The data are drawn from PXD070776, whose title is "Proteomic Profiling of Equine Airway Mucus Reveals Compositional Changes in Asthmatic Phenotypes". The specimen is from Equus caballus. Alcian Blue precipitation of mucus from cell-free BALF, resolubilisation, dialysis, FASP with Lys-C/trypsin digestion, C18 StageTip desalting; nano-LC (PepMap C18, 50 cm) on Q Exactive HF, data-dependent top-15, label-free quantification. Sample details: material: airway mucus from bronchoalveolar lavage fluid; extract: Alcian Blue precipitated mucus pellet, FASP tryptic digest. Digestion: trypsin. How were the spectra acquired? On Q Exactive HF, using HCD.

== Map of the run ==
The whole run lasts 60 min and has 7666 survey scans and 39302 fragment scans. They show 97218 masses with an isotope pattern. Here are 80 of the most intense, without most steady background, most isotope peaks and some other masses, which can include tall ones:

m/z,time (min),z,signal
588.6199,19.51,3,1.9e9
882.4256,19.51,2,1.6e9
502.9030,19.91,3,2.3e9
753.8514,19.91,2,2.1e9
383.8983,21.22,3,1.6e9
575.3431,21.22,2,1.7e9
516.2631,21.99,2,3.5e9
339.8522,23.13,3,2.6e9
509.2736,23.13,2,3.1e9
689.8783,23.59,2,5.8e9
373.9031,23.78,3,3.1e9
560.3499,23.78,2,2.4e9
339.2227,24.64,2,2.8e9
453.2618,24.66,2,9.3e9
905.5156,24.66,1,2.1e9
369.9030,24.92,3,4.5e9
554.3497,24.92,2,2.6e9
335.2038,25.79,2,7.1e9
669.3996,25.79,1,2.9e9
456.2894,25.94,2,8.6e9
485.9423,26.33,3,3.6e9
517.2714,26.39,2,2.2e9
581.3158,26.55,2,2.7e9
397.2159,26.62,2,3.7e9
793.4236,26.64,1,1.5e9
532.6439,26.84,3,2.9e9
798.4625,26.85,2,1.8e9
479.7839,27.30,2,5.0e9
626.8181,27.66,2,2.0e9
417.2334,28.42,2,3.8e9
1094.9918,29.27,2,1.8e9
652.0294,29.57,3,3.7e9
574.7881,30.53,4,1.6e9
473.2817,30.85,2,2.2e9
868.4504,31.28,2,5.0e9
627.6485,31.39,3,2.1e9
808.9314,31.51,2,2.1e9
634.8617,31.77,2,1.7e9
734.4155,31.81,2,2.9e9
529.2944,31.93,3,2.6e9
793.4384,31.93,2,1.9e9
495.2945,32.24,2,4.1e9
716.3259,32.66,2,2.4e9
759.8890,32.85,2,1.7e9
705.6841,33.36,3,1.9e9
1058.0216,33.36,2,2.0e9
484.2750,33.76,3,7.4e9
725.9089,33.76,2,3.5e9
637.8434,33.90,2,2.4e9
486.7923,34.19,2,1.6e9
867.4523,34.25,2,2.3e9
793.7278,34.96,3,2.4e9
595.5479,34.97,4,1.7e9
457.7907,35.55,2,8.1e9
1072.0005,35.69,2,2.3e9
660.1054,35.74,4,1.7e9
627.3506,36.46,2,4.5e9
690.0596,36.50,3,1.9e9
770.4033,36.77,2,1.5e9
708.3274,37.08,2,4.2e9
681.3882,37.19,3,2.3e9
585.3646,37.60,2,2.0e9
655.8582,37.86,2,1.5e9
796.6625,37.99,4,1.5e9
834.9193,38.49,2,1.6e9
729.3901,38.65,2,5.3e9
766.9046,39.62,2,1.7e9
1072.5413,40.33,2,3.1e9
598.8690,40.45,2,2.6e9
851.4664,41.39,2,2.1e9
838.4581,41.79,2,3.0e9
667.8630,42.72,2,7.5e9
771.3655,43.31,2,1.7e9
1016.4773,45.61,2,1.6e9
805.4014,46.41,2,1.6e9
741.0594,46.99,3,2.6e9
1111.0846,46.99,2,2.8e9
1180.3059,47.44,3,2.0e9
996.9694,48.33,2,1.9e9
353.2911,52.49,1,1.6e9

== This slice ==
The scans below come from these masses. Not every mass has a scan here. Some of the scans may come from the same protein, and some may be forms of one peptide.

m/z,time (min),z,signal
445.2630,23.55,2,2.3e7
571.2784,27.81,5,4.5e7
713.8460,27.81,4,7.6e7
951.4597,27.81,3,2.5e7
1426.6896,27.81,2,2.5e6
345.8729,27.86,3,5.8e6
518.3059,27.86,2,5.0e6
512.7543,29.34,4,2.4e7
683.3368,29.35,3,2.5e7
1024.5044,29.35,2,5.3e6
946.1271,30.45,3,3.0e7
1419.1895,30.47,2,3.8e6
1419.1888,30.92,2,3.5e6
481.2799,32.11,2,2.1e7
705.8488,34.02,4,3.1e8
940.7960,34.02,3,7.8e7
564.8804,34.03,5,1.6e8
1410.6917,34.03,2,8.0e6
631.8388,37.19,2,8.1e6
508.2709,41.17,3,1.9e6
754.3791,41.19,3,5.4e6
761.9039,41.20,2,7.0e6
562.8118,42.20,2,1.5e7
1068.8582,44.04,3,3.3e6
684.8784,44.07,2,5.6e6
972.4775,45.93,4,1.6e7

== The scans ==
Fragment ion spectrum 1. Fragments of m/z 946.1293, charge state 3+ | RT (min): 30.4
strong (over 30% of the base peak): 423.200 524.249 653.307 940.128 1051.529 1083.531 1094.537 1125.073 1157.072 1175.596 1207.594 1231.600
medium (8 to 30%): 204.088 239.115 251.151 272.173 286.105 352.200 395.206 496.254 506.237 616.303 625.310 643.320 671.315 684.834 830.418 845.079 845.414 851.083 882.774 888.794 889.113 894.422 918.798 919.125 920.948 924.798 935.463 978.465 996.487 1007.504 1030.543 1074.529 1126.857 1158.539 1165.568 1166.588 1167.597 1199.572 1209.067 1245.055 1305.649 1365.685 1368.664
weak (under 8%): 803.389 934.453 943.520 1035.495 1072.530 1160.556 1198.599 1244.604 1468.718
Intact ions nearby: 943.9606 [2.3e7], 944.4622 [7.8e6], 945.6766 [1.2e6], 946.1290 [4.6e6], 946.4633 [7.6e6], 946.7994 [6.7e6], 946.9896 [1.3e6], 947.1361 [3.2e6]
Top hit: GDIHTFPLDLSNSAHHSLSSM(ox)MAVPR
Conf.: 45%
Other contenders: GDIHTFPLDLSNSAHHSLSSMM(ox)AVPR (confidence 40%)
The site of the modification is ambiguous.
Peak assignments, taking the likeliest candidate:
m/z 239.115: HT internal
m/z 251.151: IH internal
m/z 272.173: y2+
m/z 352.200: IHT internal
m/z 395.206: a4+
m/z 423.200: b4+
m/z 496.254: a5+
m/z 506.237: b5-H2O+
m/z 524.249: b5+
m/z 616.303: y11++
m/z 643.320: a6+
m/z 653.307: b6-H2O+
m/z 671.315: b6+
m/z 684.834: y12++
m/z 803.389: b15++
m/z 830.418: y8-CH4SO+
m/z 851.083: y23+++
m/z 894.422: y8+
m/z 920.948: y17++
m/z 924.798: parent-CH4SO+++
m/z 940.128: parent-H2O+++
m/z 978.465: y18++
m/z 996.487: b9+
m/z 1007.504: y9+
m/z 1030.543: y10-CH4SO+
m/z 1051.529: y20-CH4SO++
m/z 1074.529: y20-H2O++
m/z 1083.531: y20++
m/z 1094.537: y10+
m/z 1125.073: y21-CH4SO++
m/z 1157.072: y21++
m/z 1167.597: y11-CH4SO+
m/z 1175.596: y22-CH4SO++
m/z 1198.599: y22-H2O++
m/z 1207.594: y22++
m/z 1231.600: y11+
m/z 1368.664: y12+
m/z 1468.718: b14+

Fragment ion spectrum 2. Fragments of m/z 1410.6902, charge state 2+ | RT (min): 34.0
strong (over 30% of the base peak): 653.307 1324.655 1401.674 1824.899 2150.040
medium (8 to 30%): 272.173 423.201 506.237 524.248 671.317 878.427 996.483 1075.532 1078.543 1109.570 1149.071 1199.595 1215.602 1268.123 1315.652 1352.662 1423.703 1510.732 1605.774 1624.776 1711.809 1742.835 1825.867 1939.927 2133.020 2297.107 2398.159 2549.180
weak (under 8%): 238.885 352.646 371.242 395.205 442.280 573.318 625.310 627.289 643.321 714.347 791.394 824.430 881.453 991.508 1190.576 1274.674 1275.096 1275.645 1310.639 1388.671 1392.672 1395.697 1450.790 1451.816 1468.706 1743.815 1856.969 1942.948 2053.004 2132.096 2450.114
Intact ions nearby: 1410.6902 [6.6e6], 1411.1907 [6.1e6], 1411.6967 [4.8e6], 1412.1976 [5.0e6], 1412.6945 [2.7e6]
Top hit: GDIHTFPLDLSNSAHHSLSSMMAVPR
Conf.: 99%
Peak assignments:
m/z 272.173: y2+
m/z 371.242: y3+
m/z 395.205: a4+
m/z 423.201: b4+
m/z 442.280: y4+
m/z 506.237: b5-H2O+
m/z 524.248: b5+
m/z 573.318: y5+
m/z 643.321: a6+
m/z 653.307: b6-H2O+
m/z 671.317: b6+
m/z 791.394: y7+
m/z 878.427: y8+
m/z 881.453: b8+
m/z 991.508: y9+
m/z 996.483: b9+
m/z 1075.532: y20++
m/z 1078.543: y10+
m/z 1109.570: b10+
m/z 1149.071: y21++
m/z 1190.576: y22-H2O++
m/z 1199.595: y22++
m/z 1215.602: y11+
m/z 1268.123: y23++
m/z 1275.096: b24++
m/z 1310.639: b12+
m/z 1315.652: y24-H2O++
m/z 1324.655: y24++
m/z 1352.662: y12+
m/z 1401.674: parent-H2O++
m/z 1423.703: y13+
m/z 1468.706: b14+
m/z 1510.732: y14+
m/z 1605.774: b15+
m/z 1624.776: y15+
m/z 1711.809: y16+
m/z 1742.835: b16+
m/z 1824.899: y17+
m/z 1939.927: y18+
m/z 1942.948: b18+
m/z 2053.004: y19+
m/z 2133.020: y20-NH3+
m/z 2150.040: y20+
m/z 2297.107: y21+
m/z 2398.159: y22+
m/z 2450.114: b23+
m/z 2549.180: b24+

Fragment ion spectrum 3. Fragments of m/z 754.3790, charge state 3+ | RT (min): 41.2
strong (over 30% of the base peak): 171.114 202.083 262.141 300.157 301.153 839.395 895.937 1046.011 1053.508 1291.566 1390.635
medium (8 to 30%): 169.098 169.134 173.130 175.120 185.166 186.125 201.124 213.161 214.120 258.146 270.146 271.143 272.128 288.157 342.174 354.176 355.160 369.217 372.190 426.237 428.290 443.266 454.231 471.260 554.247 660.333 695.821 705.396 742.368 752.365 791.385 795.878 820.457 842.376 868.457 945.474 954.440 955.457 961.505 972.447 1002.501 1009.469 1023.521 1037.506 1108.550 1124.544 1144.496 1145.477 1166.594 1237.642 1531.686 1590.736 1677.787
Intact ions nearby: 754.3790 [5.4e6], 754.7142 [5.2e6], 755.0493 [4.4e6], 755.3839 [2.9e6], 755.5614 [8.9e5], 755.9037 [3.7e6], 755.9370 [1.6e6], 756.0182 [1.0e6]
Top hit: AVSNVISSIVFGDRFDYEDK
Conf.: 99%
Peak assignments:
m/z 171.114: b2+
m/z 173.130: IS-CO internal
m/z 185.166: VI-CO internal
m/z 186.125: NV-CO internal
m/z 201.124: IS internal
m/z 202.083: SN internal
m/z 213.161: VI internal
m/z 214.120: NV internal
m/z 258.146: b3+
m/z 262.141: y2+
m/z 270.146: ISS-H2O internal
m/z 288.157: ISS internal
m/z 301.153: VSN internal
m/z 354.176: b4-H2O+
m/z 355.160: b4-NH3+
m/z 372.190: b4+
m/z 443.266: a5+
m/z 454.231: b5-NH3+
m/z 471.260: b5+
m/z 554.247: y4+
m/z 695.821: y11++
m/z 752.365: y12++
m/z 795.878: y13++
m/z 839.395: y14++
m/z 895.937: y15++
m/z 945.474: y16++
m/z 954.440: y7-H2O+
m/z 972.447: y7+
m/z 1002.501: y17++
m/z 1037.506: y18-NH3++
m/z 1046.011: y18++
m/z 1144.496: y9+
m/z 1291.566: y10+
m/z 1390.635: y11+
m/z 1677.787: y14+

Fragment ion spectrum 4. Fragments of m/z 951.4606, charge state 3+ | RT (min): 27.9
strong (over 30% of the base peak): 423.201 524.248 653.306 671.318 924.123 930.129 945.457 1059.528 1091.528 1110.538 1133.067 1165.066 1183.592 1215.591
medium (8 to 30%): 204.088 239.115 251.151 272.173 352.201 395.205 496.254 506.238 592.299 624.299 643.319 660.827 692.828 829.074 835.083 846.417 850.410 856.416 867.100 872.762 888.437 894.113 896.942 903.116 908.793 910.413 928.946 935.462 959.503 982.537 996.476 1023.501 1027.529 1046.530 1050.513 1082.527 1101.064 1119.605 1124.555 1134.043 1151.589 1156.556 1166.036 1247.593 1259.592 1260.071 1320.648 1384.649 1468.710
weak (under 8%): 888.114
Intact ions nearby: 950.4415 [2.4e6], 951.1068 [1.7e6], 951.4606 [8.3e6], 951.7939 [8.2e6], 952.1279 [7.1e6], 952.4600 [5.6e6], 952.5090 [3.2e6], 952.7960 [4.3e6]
Against scan 2, this peptide measures about 31.99 Da heavier. The peaks in common include scan 2's b4+, b5+, b6+, b9+, b14+ and y2+. Shifted by that mass: that scan's y8+ to 910.413, y9+ to 1023.501, y10+ to 1110.538, y11+ to 1247.593, y12+ to 1384.649.
Top hit: GDIHTFPLDLSNSAHHSLSSM(ox)M(ox)AVPR
Conf.: 90%
Peak assignments:
m/z 239.115: HT internal
m/z 251.151: IH internal
m/z 272.173: y2+
m/z 352.201: IHT internal
m/z 395.205: a4+
m/z 423.201: b4+
m/z 496.254: a5+
m/z 506.238: b5-H2O+
m/z 524.248: b5+
m/z 592.299: y11-CH4SO++
m/z 624.299: y11++
m/z 643.319: a6+
m/z 653.306: b6-H2O+
m/z 660.827: y12-CH4SO++
m/z 671.318: b6+
m/z 692.828: y12++
m/z 846.417: y8-CH4SO+
m/z 856.416: y23+++
m/z 894.113: y24+++
m/z 896.942: y17-CH4SO++
m/z 910.413: y8+
m/z 928.946: y17++
m/z 930.129: parent-CH4SO+++
m/z 945.457: parent-H2O+++
m/z 959.503: y9-CH4SO+
m/z 996.476: b9+
m/z 1023.501: y9+
m/z 1046.530: y10-CH4SO+
m/z 1059.528: y20-CH4SO++
m/z 1082.527: y20-H2O++
m/z 1091.528: y20++
m/z 1110.538: y10+
m/z 1133.067: y21-CH4SO++
m/z 1156.556: y21-NH3++
m/z 1165.066: y21++
m/z 1183.592: y11-CH4SO+
m/z 1215.591: y22++
m/z 1247.593: y11+
m/z 1320.648: y12-CH4SO+
m/z 1384.649: y12+
m/z 1468.710: b14+

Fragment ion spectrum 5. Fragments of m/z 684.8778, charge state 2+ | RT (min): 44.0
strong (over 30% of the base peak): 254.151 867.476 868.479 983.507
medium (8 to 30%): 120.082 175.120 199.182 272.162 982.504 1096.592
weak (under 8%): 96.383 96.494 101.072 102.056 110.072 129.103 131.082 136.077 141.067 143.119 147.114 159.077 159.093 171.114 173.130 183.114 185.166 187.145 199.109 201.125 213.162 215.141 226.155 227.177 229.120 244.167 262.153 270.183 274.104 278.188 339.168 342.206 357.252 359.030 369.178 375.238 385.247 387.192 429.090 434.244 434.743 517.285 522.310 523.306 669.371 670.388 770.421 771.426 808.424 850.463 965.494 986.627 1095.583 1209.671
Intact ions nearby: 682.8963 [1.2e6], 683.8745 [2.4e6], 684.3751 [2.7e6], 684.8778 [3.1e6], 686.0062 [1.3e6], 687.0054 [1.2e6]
Top hit: GTLIDPTFFLSR isolated at M+2
Conf.: 99%
Peak assignments:
m/z 120.082: Imm-F
m/z 131.082: a2+
m/z 141.067: b2-H2O+
m/z 159.077: b2+
m/z 175.120: y1+
m/z 244.167: a3+
m/z 254.151: b3-H2O+
m/z 262.153: y2+
m/z 272.162: b3+
m/z 342.206: LID internal
m/z 357.252: a4+
m/z 375.238: y3+
m/z 385.247: b4+
m/z 434.244: y7++
m/z 434.743: y7++ isotope
m/z 522.310: y4+
m/z 669.371: y5+
m/z 770.421: y6+
m/z 771.426: y6+ isotope
m/z 867.476: y7+
m/z 868.479: y7+ isotope
m/z 982.504: y8+
m/z 983.507: y8+ isotope
m/z 1095.583: y9+
m/z 1096.592: y9+ isotope

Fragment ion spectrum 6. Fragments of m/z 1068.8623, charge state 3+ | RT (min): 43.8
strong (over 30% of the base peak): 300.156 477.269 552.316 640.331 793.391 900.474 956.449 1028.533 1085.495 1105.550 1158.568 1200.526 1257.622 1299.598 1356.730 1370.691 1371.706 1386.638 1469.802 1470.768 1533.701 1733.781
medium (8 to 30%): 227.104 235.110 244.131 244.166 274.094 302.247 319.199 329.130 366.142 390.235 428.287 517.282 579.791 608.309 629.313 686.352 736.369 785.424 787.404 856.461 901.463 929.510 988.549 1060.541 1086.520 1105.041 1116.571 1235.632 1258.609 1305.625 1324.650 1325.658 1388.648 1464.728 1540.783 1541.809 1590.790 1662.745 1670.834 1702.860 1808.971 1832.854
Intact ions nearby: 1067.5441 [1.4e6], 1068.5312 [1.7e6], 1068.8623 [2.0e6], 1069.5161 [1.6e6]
Top hit: KDPEGLFLQDNIVAEFSVDEYGQMSATAK isolated at M+2
Conf.: 65%
Other contenders: KDPEGLFLQDN(deam)IVAEFSVDEYGQMSATAK isolated at M+1 (confidence 30%)
Either deamidation, or the instrument picked a heavier isotope.
Peak assignments, taking the likeliest candidate:
m/z 227.104: b2-NH3+
m/z 235.110: FS internal
m/z 244.131: b2+
m/z 300.156: EGL internal
m/z 319.199: y3+
m/z 390.235: y4+
m/z 477.269: y5+
m/z 608.309: y6+
m/z 629.313: b11++
m/z 640.331: b6+
m/z 736.369: y7+
m/z 787.404: b7+
m/z 793.391: y8+
m/z 900.474: b8+
m/z 956.449: y9+
m/z 1028.533: b9+
m/z 1085.495: y10+
m/z 1200.526: y11+
m/z 1257.622: b11+
m/z 1299.598: y12+
m/z 1370.691: b12+
m/z 1371.706: b12+ isotope
m/z 1386.638: y13+
m/z 1533.701: y14+
m/z 1540.783: b14+
m/z 1662.745: y15+
m/z 1733.781: y16+
m/z 1832.854: y17+

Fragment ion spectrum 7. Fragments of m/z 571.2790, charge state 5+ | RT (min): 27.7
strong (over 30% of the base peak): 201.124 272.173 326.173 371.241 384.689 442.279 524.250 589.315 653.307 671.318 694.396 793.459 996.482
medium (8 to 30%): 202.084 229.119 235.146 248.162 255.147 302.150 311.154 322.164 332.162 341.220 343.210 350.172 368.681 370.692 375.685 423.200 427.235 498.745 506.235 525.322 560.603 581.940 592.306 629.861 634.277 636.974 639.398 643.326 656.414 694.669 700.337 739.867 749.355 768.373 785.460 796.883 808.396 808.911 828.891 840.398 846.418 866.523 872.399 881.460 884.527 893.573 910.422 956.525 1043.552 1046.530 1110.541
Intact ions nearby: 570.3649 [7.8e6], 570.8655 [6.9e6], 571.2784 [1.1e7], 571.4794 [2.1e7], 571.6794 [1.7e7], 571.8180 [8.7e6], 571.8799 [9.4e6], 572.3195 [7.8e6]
Same neutral mass as scan 4, in a different charge state and at about the same time. Recurring here: that scan's b4+, b5+, b6+, b9+, y2+, y8+ and y10+.
Top hit: GDIHTFPLDLSNSAHHSLSSM(ox)M(ox)AVPR
Conf.: 99%
Peak assignments:
m/z 201.124: LS internal
m/z 202.084: SN internal
m/z 229.119: DI internal
m/z 255.147: y2-NH3+
m/z 272.173: y2+
m/z 326.173: PLD internal
m/z 368.681: y6++
m/z 371.241: y3+
m/z 375.685: b7-H2O++
m/z 384.689: b7++
m/z 423.200: b4+
m/z 442.279: y4+
m/z 498.745: b9++
m/z 506.235: b5-H2O+
m/z 524.250: b5+
m/z 581.940: y16+++
m/z 589.315: y5+
m/z 643.326: a6+
m/z 653.307: b6-H2O+
m/z 671.318: b6+
m/z 768.373: b7+
m/z 796.883: y15-CH4SO++
m/z 828.891: y15++
m/z 840.398: y16-CH4SO++
m/z 846.418: y8-CH4SO+
m/z 872.399: y16++
m/z 881.460: b8+
m/z 910.422: y8+
m/z 996.482: b9+
m/z 1046.530: y10-CH4SO+
m/z 1110.541: y10+

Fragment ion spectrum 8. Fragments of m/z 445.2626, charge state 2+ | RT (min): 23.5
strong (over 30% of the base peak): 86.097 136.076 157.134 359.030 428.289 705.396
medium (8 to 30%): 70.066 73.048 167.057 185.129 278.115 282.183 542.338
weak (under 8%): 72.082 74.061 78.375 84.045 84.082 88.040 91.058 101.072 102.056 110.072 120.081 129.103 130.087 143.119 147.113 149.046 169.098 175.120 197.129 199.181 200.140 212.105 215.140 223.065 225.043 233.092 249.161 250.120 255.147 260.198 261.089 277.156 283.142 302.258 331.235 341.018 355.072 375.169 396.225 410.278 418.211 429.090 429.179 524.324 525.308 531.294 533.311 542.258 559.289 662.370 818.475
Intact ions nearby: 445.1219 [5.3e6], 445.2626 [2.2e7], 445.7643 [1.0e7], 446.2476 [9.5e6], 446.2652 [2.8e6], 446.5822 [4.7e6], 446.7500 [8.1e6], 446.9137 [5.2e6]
Top hit: ANYIPALK
Conf.: 65%
Other contenders: other (confidence 35%)
Peak assignments:
m/z 70.066: Imm-P
m/z 84.082: Imm-K-NH3
m/z 86.097: Imm-L/I
m/z 129.103: y1-H2O+
m/z 130.087: y1-NH3+
m/z 136.076: Imm-Y
m/z 147.113: y1+
m/z 260.198: y2+
m/z 282.183: IPA internal
m/z 331.235: y3+
m/z 410.278: y4-H2O+
m/z 428.289: y4+
m/z 531.294: a5+
m/z 542.258: b5-NH3+
m/z 559.289: b5+
m/z 818.475: y7+

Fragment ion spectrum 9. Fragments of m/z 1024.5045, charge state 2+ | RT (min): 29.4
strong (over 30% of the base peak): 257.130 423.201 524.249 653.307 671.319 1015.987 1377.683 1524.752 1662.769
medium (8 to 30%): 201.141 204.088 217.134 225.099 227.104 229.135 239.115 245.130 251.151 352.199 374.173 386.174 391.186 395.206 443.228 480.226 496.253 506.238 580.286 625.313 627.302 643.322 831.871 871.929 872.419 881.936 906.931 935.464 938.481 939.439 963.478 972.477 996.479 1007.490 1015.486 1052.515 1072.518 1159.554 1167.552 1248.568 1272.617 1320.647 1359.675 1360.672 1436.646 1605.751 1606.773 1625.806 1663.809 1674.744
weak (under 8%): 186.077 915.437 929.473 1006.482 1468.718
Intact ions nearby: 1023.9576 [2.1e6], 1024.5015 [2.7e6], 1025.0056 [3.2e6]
Against scan 2, the neutral mass is about 772.37 Da lighter. Recurring here: scan 2's b4+, b5+, b6+, b9+ and b14+. Shifted by that mass: scan 2's y11+ to 443.228 (y4+ here), y12+ to 580.286 (y5+ here), y16+ to 939.439 (y9+ here), y17+ to 1052.515 (y10+ here), y18+ to 1167.552 (y11+ here).
Top hit: GDIHTFPLDLSNSAHHSLS
Conf.: 99%
Peak assignments:
m/z 217.134: FP-CO internal
m/z 225.099: HS internal
m/z 239.115: HT internal
m/z 245.130: FP internal
m/z 251.151: IH internal
m/z 352.199: IHT internal
m/z 395.206: a4+
m/z 423.201: b4+
m/z 443.228: y4+
m/z 496.253: a5+
m/z 506.238: b5-H2O+
m/z 524.249: b5+
m/z 580.286: y5+
m/z 643.322: a6+
m/z 653.307: b6-H2O+
m/z 671.319: b6+
m/z 871.929: b16++
m/z 881.936: y16++
m/z 906.931: b17-NH3++
m/z 915.437: b17++
m/z 929.473: y17-H2O++
m/z 938.481: y17++
m/z 939.439: y9+
m/z 963.478: b18-NH3++
m/z 996.479: b9+
m/z 1015.486: parent-H2O++
m/z 1015.987: parent-NH3++
m/z 1052.515: y10+
m/z 1167.552: y11+
m/z 1359.675: y13-H2O+
m/z 1360.672: y13-NH3+
m/z 1377.683: y13+
m/z 1468.718: b14+
m/z 1524.752: y14+
m/z 1625.806: y15+

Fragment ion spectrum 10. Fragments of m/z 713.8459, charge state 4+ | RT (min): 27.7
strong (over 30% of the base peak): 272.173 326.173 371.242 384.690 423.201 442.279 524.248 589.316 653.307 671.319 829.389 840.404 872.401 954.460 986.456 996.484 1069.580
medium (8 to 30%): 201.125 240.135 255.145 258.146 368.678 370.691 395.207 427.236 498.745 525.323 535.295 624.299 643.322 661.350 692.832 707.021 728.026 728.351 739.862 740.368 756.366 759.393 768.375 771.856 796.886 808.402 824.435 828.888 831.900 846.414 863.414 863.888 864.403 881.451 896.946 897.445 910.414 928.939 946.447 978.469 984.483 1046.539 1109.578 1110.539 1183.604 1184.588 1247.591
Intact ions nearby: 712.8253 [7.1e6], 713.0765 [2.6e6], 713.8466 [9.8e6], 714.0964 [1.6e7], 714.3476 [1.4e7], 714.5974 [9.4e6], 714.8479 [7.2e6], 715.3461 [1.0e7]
Same neutral mass as scan 7, in a different charge state and at about the same time. Shared peaks include scan 7's y3+, y4+, y5+, y6++, y8+, y10+, y15++ and y16++.
Top hit: GDIHTFPLDLSNSAHHSLSSM(ox)M(ox)AVPR
Conf.: 99%
Peak assignments:
m/z 201.125: LS internal
m/z 255.145: y2-NH3+
m/z 258.146: a3+
m/z 272.173: y2+
m/z 326.173: PLD internal
m/z 368.678: y6++
m/z 371.242: y3+
m/z 384.690: b7++
m/z 395.207: a4+
m/z 423.201: b4+
m/z 442.279: y4+
m/z 498.745: b9++
m/z 524.248: b5+
m/z 589.316: y5+
m/z 624.299: y11++
m/z 643.322: a6+
m/z 653.307: b6-H2O+
m/z 671.319: b6+
m/z 692.832: y12++
m/z 728.026: y20+++
m/z 728.351: y13++
m/z 739.862: y14-CH4SO++
m/z 740.368: y14-CH4SO++ isotope
m/z 768.375: b7+
m/z 771.856: y14++
m/z 796.886: y15-CH4SO++
m/z 828.888: y15++
m/z 829.389: y15++ isotope
m/z 840.404: y16-CH4SO++
m/z 846.414: y8-CH4SO+
m/z 863.414: b16-NH3++
m/z 863.888: y16-NH3++
m/z 872.401: y16++
m/z 881.451: b8+
m/z 896.946: y17-CH4SO++
m/z 897.445: y17-CH4SO++ isotope
m/z 910.414: y8+
m/z 928.939: y17++
m/z 954.460: y18-CH4SO++
m/z 978.469: b9-H2O+
m/z 986.456: y18++
m/z 996.484: b9+
m/z 1046.539: y10-CH4SO+
m/z 1109.578: b10+
m/z 1110.539: y10+
m/z 1247.591: y11+

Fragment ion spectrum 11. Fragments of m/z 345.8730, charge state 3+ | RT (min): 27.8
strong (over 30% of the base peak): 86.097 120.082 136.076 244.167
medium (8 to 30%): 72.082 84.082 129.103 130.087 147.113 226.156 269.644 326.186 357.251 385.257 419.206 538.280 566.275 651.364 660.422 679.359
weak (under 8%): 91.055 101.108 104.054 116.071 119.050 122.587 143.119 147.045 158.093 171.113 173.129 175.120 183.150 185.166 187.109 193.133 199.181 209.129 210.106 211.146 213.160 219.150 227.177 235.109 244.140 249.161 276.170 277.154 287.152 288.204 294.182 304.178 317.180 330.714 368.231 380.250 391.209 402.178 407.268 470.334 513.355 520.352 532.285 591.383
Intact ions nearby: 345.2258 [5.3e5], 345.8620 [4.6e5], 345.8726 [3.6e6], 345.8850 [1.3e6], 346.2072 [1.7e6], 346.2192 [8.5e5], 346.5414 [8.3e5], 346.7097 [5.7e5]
Top hit: FRDFLLPK
Conf.: 99%
Peak assignments:
m/z 84.082: Imm-K-NH3
m/z 86.097: Imm-L/I
m/z 101.108: Imm-K
m/z 120.082: Imm-F
m/z 122.587: y2++
m/z 129.103: y1-H2O+
m/z 130.087: y1-NH3+
m/z 147.113: y1+
m/z 183.150: LP-CO internal
m/z 199.181: LL-CO internal
m/z 210.106: b3++
m/z 211.146: LP internal
m/z 226.156: y2-H2O+
m/z 227.177: LL internal
m/z 244.167: y2+
m/z 287.152: b2-NH3+
m/z 304.178: b2+
m/z 357.251: y3+
m/z 391.209: a3+
m/z 402.178: b3-NH3+
m/z 419.206: b3+
m/z 470.334: y4+
m/z 538.280: a4+
m/z 566.275: b4+
m/z 651.364: a5+
m/z 679.359: b5+

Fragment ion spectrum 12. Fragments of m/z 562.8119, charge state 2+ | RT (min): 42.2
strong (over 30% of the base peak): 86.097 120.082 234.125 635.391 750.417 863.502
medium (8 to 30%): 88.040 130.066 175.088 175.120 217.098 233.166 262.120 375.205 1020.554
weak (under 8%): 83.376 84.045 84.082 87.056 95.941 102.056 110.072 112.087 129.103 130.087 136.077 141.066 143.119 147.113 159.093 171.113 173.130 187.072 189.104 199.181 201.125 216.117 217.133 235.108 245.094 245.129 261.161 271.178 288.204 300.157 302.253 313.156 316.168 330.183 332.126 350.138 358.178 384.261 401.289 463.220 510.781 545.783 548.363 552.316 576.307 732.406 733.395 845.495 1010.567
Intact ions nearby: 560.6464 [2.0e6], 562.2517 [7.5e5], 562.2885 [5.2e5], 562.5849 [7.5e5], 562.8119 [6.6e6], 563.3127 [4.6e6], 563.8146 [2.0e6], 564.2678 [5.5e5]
Top hit: NFIDSFLIR
Conf.: 99%
Peak assignments:
m/z 86.097: Imm-L/I
m/z 87.056: a1+
m/z 88.040: Imm-D
m/z 112.087: Imm-R-NH3
m/z 120.082: Imm-F
m/z 175.120: y1+
m/z 217.098: SF-H2O internal
m/z 233.166: FI-CO internal
m/z 234.125: a2+
m/z 235.108: SF internal
m/z 245.094: b2-NH3+
m/z 261.161: FI internal
m/z 262.120: b2+
m/z 271.178: y2-NH3+
m/z 288.204: y2+
m/z 332.126: DSF-H2O internal
m/z 350.138: DSF internal
m/z 358.178: b3-NH3+
m/z 375.205: b3+
m/z 384.261: y3-NH3+
m/z 401.289: y3+
m/z 463.220: FIDS internal
m/z 548.363: y4+
m/z 635.391: y5+
m/z 732.406: y6-H2O+
m/z 733.395: y6-NH3+
m/z 750.417: y6+
m/z 845.495: y7-H2O+
m/z 863.502: y7+
m/z 1010.567: y8+

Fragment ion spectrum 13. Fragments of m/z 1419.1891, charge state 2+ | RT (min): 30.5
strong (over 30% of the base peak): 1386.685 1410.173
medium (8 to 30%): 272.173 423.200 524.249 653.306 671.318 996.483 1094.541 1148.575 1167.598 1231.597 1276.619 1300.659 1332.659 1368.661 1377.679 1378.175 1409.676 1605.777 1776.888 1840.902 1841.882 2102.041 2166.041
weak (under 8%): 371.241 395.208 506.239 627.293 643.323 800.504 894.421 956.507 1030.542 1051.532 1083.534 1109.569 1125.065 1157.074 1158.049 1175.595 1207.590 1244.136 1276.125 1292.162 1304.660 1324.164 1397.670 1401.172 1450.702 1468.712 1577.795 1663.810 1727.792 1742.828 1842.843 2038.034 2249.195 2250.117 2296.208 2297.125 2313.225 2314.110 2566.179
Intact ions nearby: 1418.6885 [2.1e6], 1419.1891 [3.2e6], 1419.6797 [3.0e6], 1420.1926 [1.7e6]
Top hit: GDIHTFPLDLSNSAHHSLSSM(ox)MAVPR isolated at M+1
Conf.: 55%
Other contenders: GDIHTFPLDLSNSAHHSLSSMM(ox)AVPR isolated at M+1 (confidence 45%)
The site of the modification is ambiguous.
Peak assignments, taking the likeliest candidate:
m/z 272.173: y2+
m/z 371.241: y3+
m/z 395.208: a4+
m/z 423.200: b4+
m/z 506.239: b5-H2O+
m/z 524.249: b5+
m/z 643.323: a6+
m/z 653.306: b6-H2O+
m/z 671.318: b6+
m/z 894.421: y8+
m/z 996.483: b9+
m/z 1030.542: y10-CH4SO+
m/z 1051.532: y20-CH4SO++
m/z 1083.534: y20++
m/z 1094.541: y10+
m/z 1109.569: b10+
m/z 1125.065: y21-CH4SO++
m/z 1157.074: y21++
m/z 1167.598: y11-CH4SO+
m/z 1175.595: y22-CH4SO++
m/z 1207.590: y22++
m/z 1231.597: y11+
m/z 1276.125: y23++
m/z 1276.619: y23++ isotope
m/z 1300.659: y24-CH4SO++
m/z 1304.660: y12-CH4SO+
m/z 1332.659: y24++
m/z 1368.661: y12+
m/z 1386.685: parent-CH4SO++
m/z 1397.670: b13+
m/z 1409.676: parent-H2O++
m/z 1410.173: parent-NH3++
m/z 1450.702: b14-H2O+
m/z 1468.712: b14+
m/z 1605.777: b15+
m/z 1663.810: y16-CH4SO+
m/z 1727.792: y16+
m/z 1742.828: b16+
m/z 1776.888: y17-CH4SO+
m/z 1840.902: y17+
m/z 2102.041: y20-CH4SO+
m/z 2166.041: y20+

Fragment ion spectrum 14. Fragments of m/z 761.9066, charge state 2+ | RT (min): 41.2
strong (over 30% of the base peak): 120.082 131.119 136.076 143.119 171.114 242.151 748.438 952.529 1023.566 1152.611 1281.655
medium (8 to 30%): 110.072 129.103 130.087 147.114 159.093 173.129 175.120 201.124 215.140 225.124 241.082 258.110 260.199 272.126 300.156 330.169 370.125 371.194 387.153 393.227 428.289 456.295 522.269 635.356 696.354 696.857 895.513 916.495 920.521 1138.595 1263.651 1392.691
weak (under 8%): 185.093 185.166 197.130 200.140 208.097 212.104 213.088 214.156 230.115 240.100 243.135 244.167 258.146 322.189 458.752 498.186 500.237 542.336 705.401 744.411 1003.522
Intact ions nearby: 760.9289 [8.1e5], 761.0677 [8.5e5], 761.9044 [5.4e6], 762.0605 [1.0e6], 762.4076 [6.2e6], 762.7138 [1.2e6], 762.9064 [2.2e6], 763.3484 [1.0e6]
Top hit: IQEEAGFLIEAFR
Conf.: 99%
Peak assignments:
m/z 120.082: Imm-F
m/z 175.120: y1+
m/z 214.156: a2+
m/z 215.140: IE-CO internal
m/z 225.124: b2-NH3+
m/z 230.115: QE-CO internal
m/z 240.100: QE-H2O internal
m/z 242.151: b2+
m/z 243.135: IE internal
m/z 258.110: QE internal
m/z 322.189: y2+
m/z 371.194: b3+
m/z 387.153: QEE internal
m/z 393.227: y3+
m/z 500.237: b4+
m/z 522.269: y4+
m/z 635.356: y5+
m/z 696.354: y12-H2O++
m/z 696.857: y12-H2O++ isotope
m/z 748.438: y6+
m/z 895.513: y7+
m/z 952.529: y8+
m/z 1023.566: y9+
m/z 1152.611: y10+
m/z 1263.651: y11-H2O+
m/z 1281.655: y11+
m/z 1392.691: y12-NH3+

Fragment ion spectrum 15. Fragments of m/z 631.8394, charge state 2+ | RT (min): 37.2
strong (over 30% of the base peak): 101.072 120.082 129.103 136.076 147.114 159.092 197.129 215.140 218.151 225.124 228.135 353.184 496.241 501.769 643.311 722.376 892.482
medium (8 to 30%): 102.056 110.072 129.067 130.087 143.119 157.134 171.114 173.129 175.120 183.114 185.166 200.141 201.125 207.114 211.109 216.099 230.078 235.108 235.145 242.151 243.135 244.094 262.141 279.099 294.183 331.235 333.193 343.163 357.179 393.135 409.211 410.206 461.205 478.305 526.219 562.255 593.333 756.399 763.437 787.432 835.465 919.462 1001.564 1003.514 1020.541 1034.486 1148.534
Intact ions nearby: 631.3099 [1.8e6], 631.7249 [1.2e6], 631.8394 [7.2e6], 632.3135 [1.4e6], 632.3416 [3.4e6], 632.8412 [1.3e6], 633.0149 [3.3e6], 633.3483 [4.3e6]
Top hit: ELQGLEDFIAK
Conf.: 99%
Peak assignments:
m/z 101.072: Imm-Q
m/z 102.056: a1+
m/z 120.082: Imm-F
m/z 129.103: y1-H2O+
m/z 130.087: y1-NH3+
m/z 143.119: GL-CO internal
m/z 147.114: y1+
m/z 171.114: GL internal
m/z 200.141: y2-H2O+
m/z 201.125: y2-NH3+
m/z 215.140: a2+
m/z 218.151: y2+
m/z 225.124: b2-H2O+
m/z 242.151: LQ internal
m/z 243.135: b2+
m/z 331.235: y3+
m/z 353.184: b3-H2O+
m/z 410.206: b4-H2O+
m/z 478.305: y4+
m/z 501.769: y9-H2O++
m/z 593.333: y5+
m/z 722.376: y6+
m/z 835.465: y7+
m/z 892.482: y8+
m/z 1003.514: y9-NH3+
m/z 1020.541: y9+

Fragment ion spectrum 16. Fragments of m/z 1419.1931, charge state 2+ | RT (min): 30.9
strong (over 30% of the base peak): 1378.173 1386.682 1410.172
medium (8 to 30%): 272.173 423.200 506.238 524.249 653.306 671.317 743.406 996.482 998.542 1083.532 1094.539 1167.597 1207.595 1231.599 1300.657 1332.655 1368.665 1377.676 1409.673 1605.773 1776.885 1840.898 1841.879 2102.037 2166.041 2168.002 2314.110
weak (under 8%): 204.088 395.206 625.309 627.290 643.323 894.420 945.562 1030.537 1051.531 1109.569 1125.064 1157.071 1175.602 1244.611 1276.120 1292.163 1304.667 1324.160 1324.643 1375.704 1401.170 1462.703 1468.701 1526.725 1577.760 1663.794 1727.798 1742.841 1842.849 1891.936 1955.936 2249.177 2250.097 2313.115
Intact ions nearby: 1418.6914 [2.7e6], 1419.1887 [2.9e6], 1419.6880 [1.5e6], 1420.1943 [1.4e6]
Top hit: GDIHTFPLDLSNSAHHSLSSMM(ox)AVPR isolated at M+1
Conf.: 50%
Other contenders: GDIHTFPLDLSNSAHHSLSSM(ox)MAVPR isolated at M+1 (confidence 45%)
The site of the modification is ambiguous.
Peak assignments, taking the likeliest candidate:
m/z 272.173: y2+
m/z 395.206: a4+
m/z 423.200: b4+
m/z 506.238: b5-H2O+
m/z 524.249: b5+
m/z 643.323: a6+
m/z 653.306: b6-H2O+
m/z 671.317: b6+
m/z 894.420: y8+
m/z 996.482: b9+
m/z 1030.537: y10-CH4SO+
m/z 1051.531: y20-CH4SO++
m/z 1083.532: y20++
m/z 1094.539: y10+
m/z 1109.569: b10+
m/z 1125.064: y21-CH4SO++
m/z 1157.071: y21++
m/z 1167.597: y11-CH4SO+
m/z 1207.595: y22++
m/z 1231.599: y11+
m/z 1276.120: y23++
m/z 1300.657: y24-CH4SO++
m/z 1304.667: y12-CH4SO+
m/z 1324.160: y24-NH3++
m/z 1332.655: y24++
m/z 1368.665: y12+
m/z 1375.704: y13-CH4SO+
m/z 1386.682: parent-CH4SO++
m/z 1409.673: parent-H2O++
m/z 1410.172: parent-NH3++
m/z 1468.701: b14+
m/z 1526.725: y14+
m/z 1605.773: b15+
m/z 1727.798: y16+
m/z 1742.841: b16+
m/z 1776.885: y17-CH4SO+
m/z 1840.898: y17+
m/z 1955.936: y18+
m/z 2166.041: y20+
m/z 2313.115: y21+
m/z 2314.110: y21+ isotope

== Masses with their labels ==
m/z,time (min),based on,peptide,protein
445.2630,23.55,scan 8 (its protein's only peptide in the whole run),ANYIPALK (uncertain),"AHCTF1, if the peptide is right (rests on one peptide)"
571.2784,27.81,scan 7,GDIHTFPLDLSNSAHHSLSSM(ox)M(ox)AVPR,IGHM
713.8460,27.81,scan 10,GDIHTFPLDLSNSAHHSLSSM(ox)M(ox)AVPR,IGHM
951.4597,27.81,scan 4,GDIHTFPLDLSNSAHHSLSSM(ox)M(ox)AVPR,IGHM
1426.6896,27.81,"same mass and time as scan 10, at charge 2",GDIHTFPLDLSNSAHHSLSSM(ox)M(ox)AVPR,IGHM
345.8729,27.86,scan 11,FRDFLLPK,Cytochrome P450 family 2 subfamily A member 13 (A0A3Q2HJW9)
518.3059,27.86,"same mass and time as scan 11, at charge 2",FRDFLLPK,Cytochrome P450 family 2 subfamily A member 13 (A0A3Q2HJW9)
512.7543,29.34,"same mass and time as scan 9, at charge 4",GDIHTFPLDLSNSAHHSLS,IGHM
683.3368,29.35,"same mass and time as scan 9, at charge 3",GDIHTFPLDLSNSAHHSLS,IGHM
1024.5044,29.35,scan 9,GDIHTFPLDLSNSAHHSLS,IGHM
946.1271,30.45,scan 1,GDIHTFPLDLSNSAHHSLSSM(ox)MAVPR (site uncertain),IGHM
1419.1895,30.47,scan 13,GDIHTFPLDLSNSAHHSLSSM(ox)MAVPR isolated at M+1 (site uncertain),IGHM
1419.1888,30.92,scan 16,GDIHTFPLDLSNSAHHSLSSMM(ox)AVPR isolated at M+1 (site uncertain),IGHM
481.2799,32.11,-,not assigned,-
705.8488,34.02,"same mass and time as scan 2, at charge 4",GDIHTFPLDLSNSAHHSLSSMMAVPR,IGHM
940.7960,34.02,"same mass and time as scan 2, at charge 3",GDIHTFPLDLSNSAHHSLSSMMAVPR,IGHM
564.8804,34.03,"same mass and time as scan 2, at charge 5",GDIHTFPLDLSNSAHHSLSSMMAVPR,IGHM
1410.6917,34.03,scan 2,GDIHTFPLDLSNSAHHSLSSMMAVPR,IGHM
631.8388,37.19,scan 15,ELQGLEDFIAK,Cytochrome P450 family 2 subfamily A member 13 (A0A3Q2HJW9)
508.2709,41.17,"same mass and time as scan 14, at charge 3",IQEEAGFLIEAFR,Cytochrome P450 family 2 subfamily A member 13 (A0A3Q2HJW9)
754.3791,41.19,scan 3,AVSNVISSIVFGDRFDYEDK,Cytochrome P450 family 2 subfamily A member 13 (A0A3Q2HJW9)
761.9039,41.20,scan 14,IQEEAGFLIEAFR,Cytochrome P450 family 2 subfamily A member 13 (A0A3Q2HJW9)
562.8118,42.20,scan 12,NFIDSFLIR,Cytochrome P450 family 2 subfamily A member 13 (A0A3Q2HJW9)
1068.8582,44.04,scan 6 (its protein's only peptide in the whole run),KDPEGLFLQDNIVAEFSVDEYGQMSATAK isolated at M+2 (uncertain),RBP4 (rests on one peptide)
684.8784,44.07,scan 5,GTLIDPTFFLSR isolated at M+2,Cytochrome P450 family 2 subfamily A member 13 (A0A3Q2HJW9)
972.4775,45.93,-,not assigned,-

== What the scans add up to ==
- Scans 1, 2, 4, 7, 9, 10, 13 and 16: 2 peptides of Immunoglobulin heavy constant mu (IGHM, H9GZQ9). These scans cover residues 177-202 of its 525 residues.
- Scans 3, 5, 11, 12, 14 and 15: 6 peptides of Cytochrome P450 family 2 subfamily A member 13 (LOC100146413, A0A3Q2HJW9). These scans cover residues 193-205, 209-240, 284-294, 310-318 and 424-431 of its 538 residues.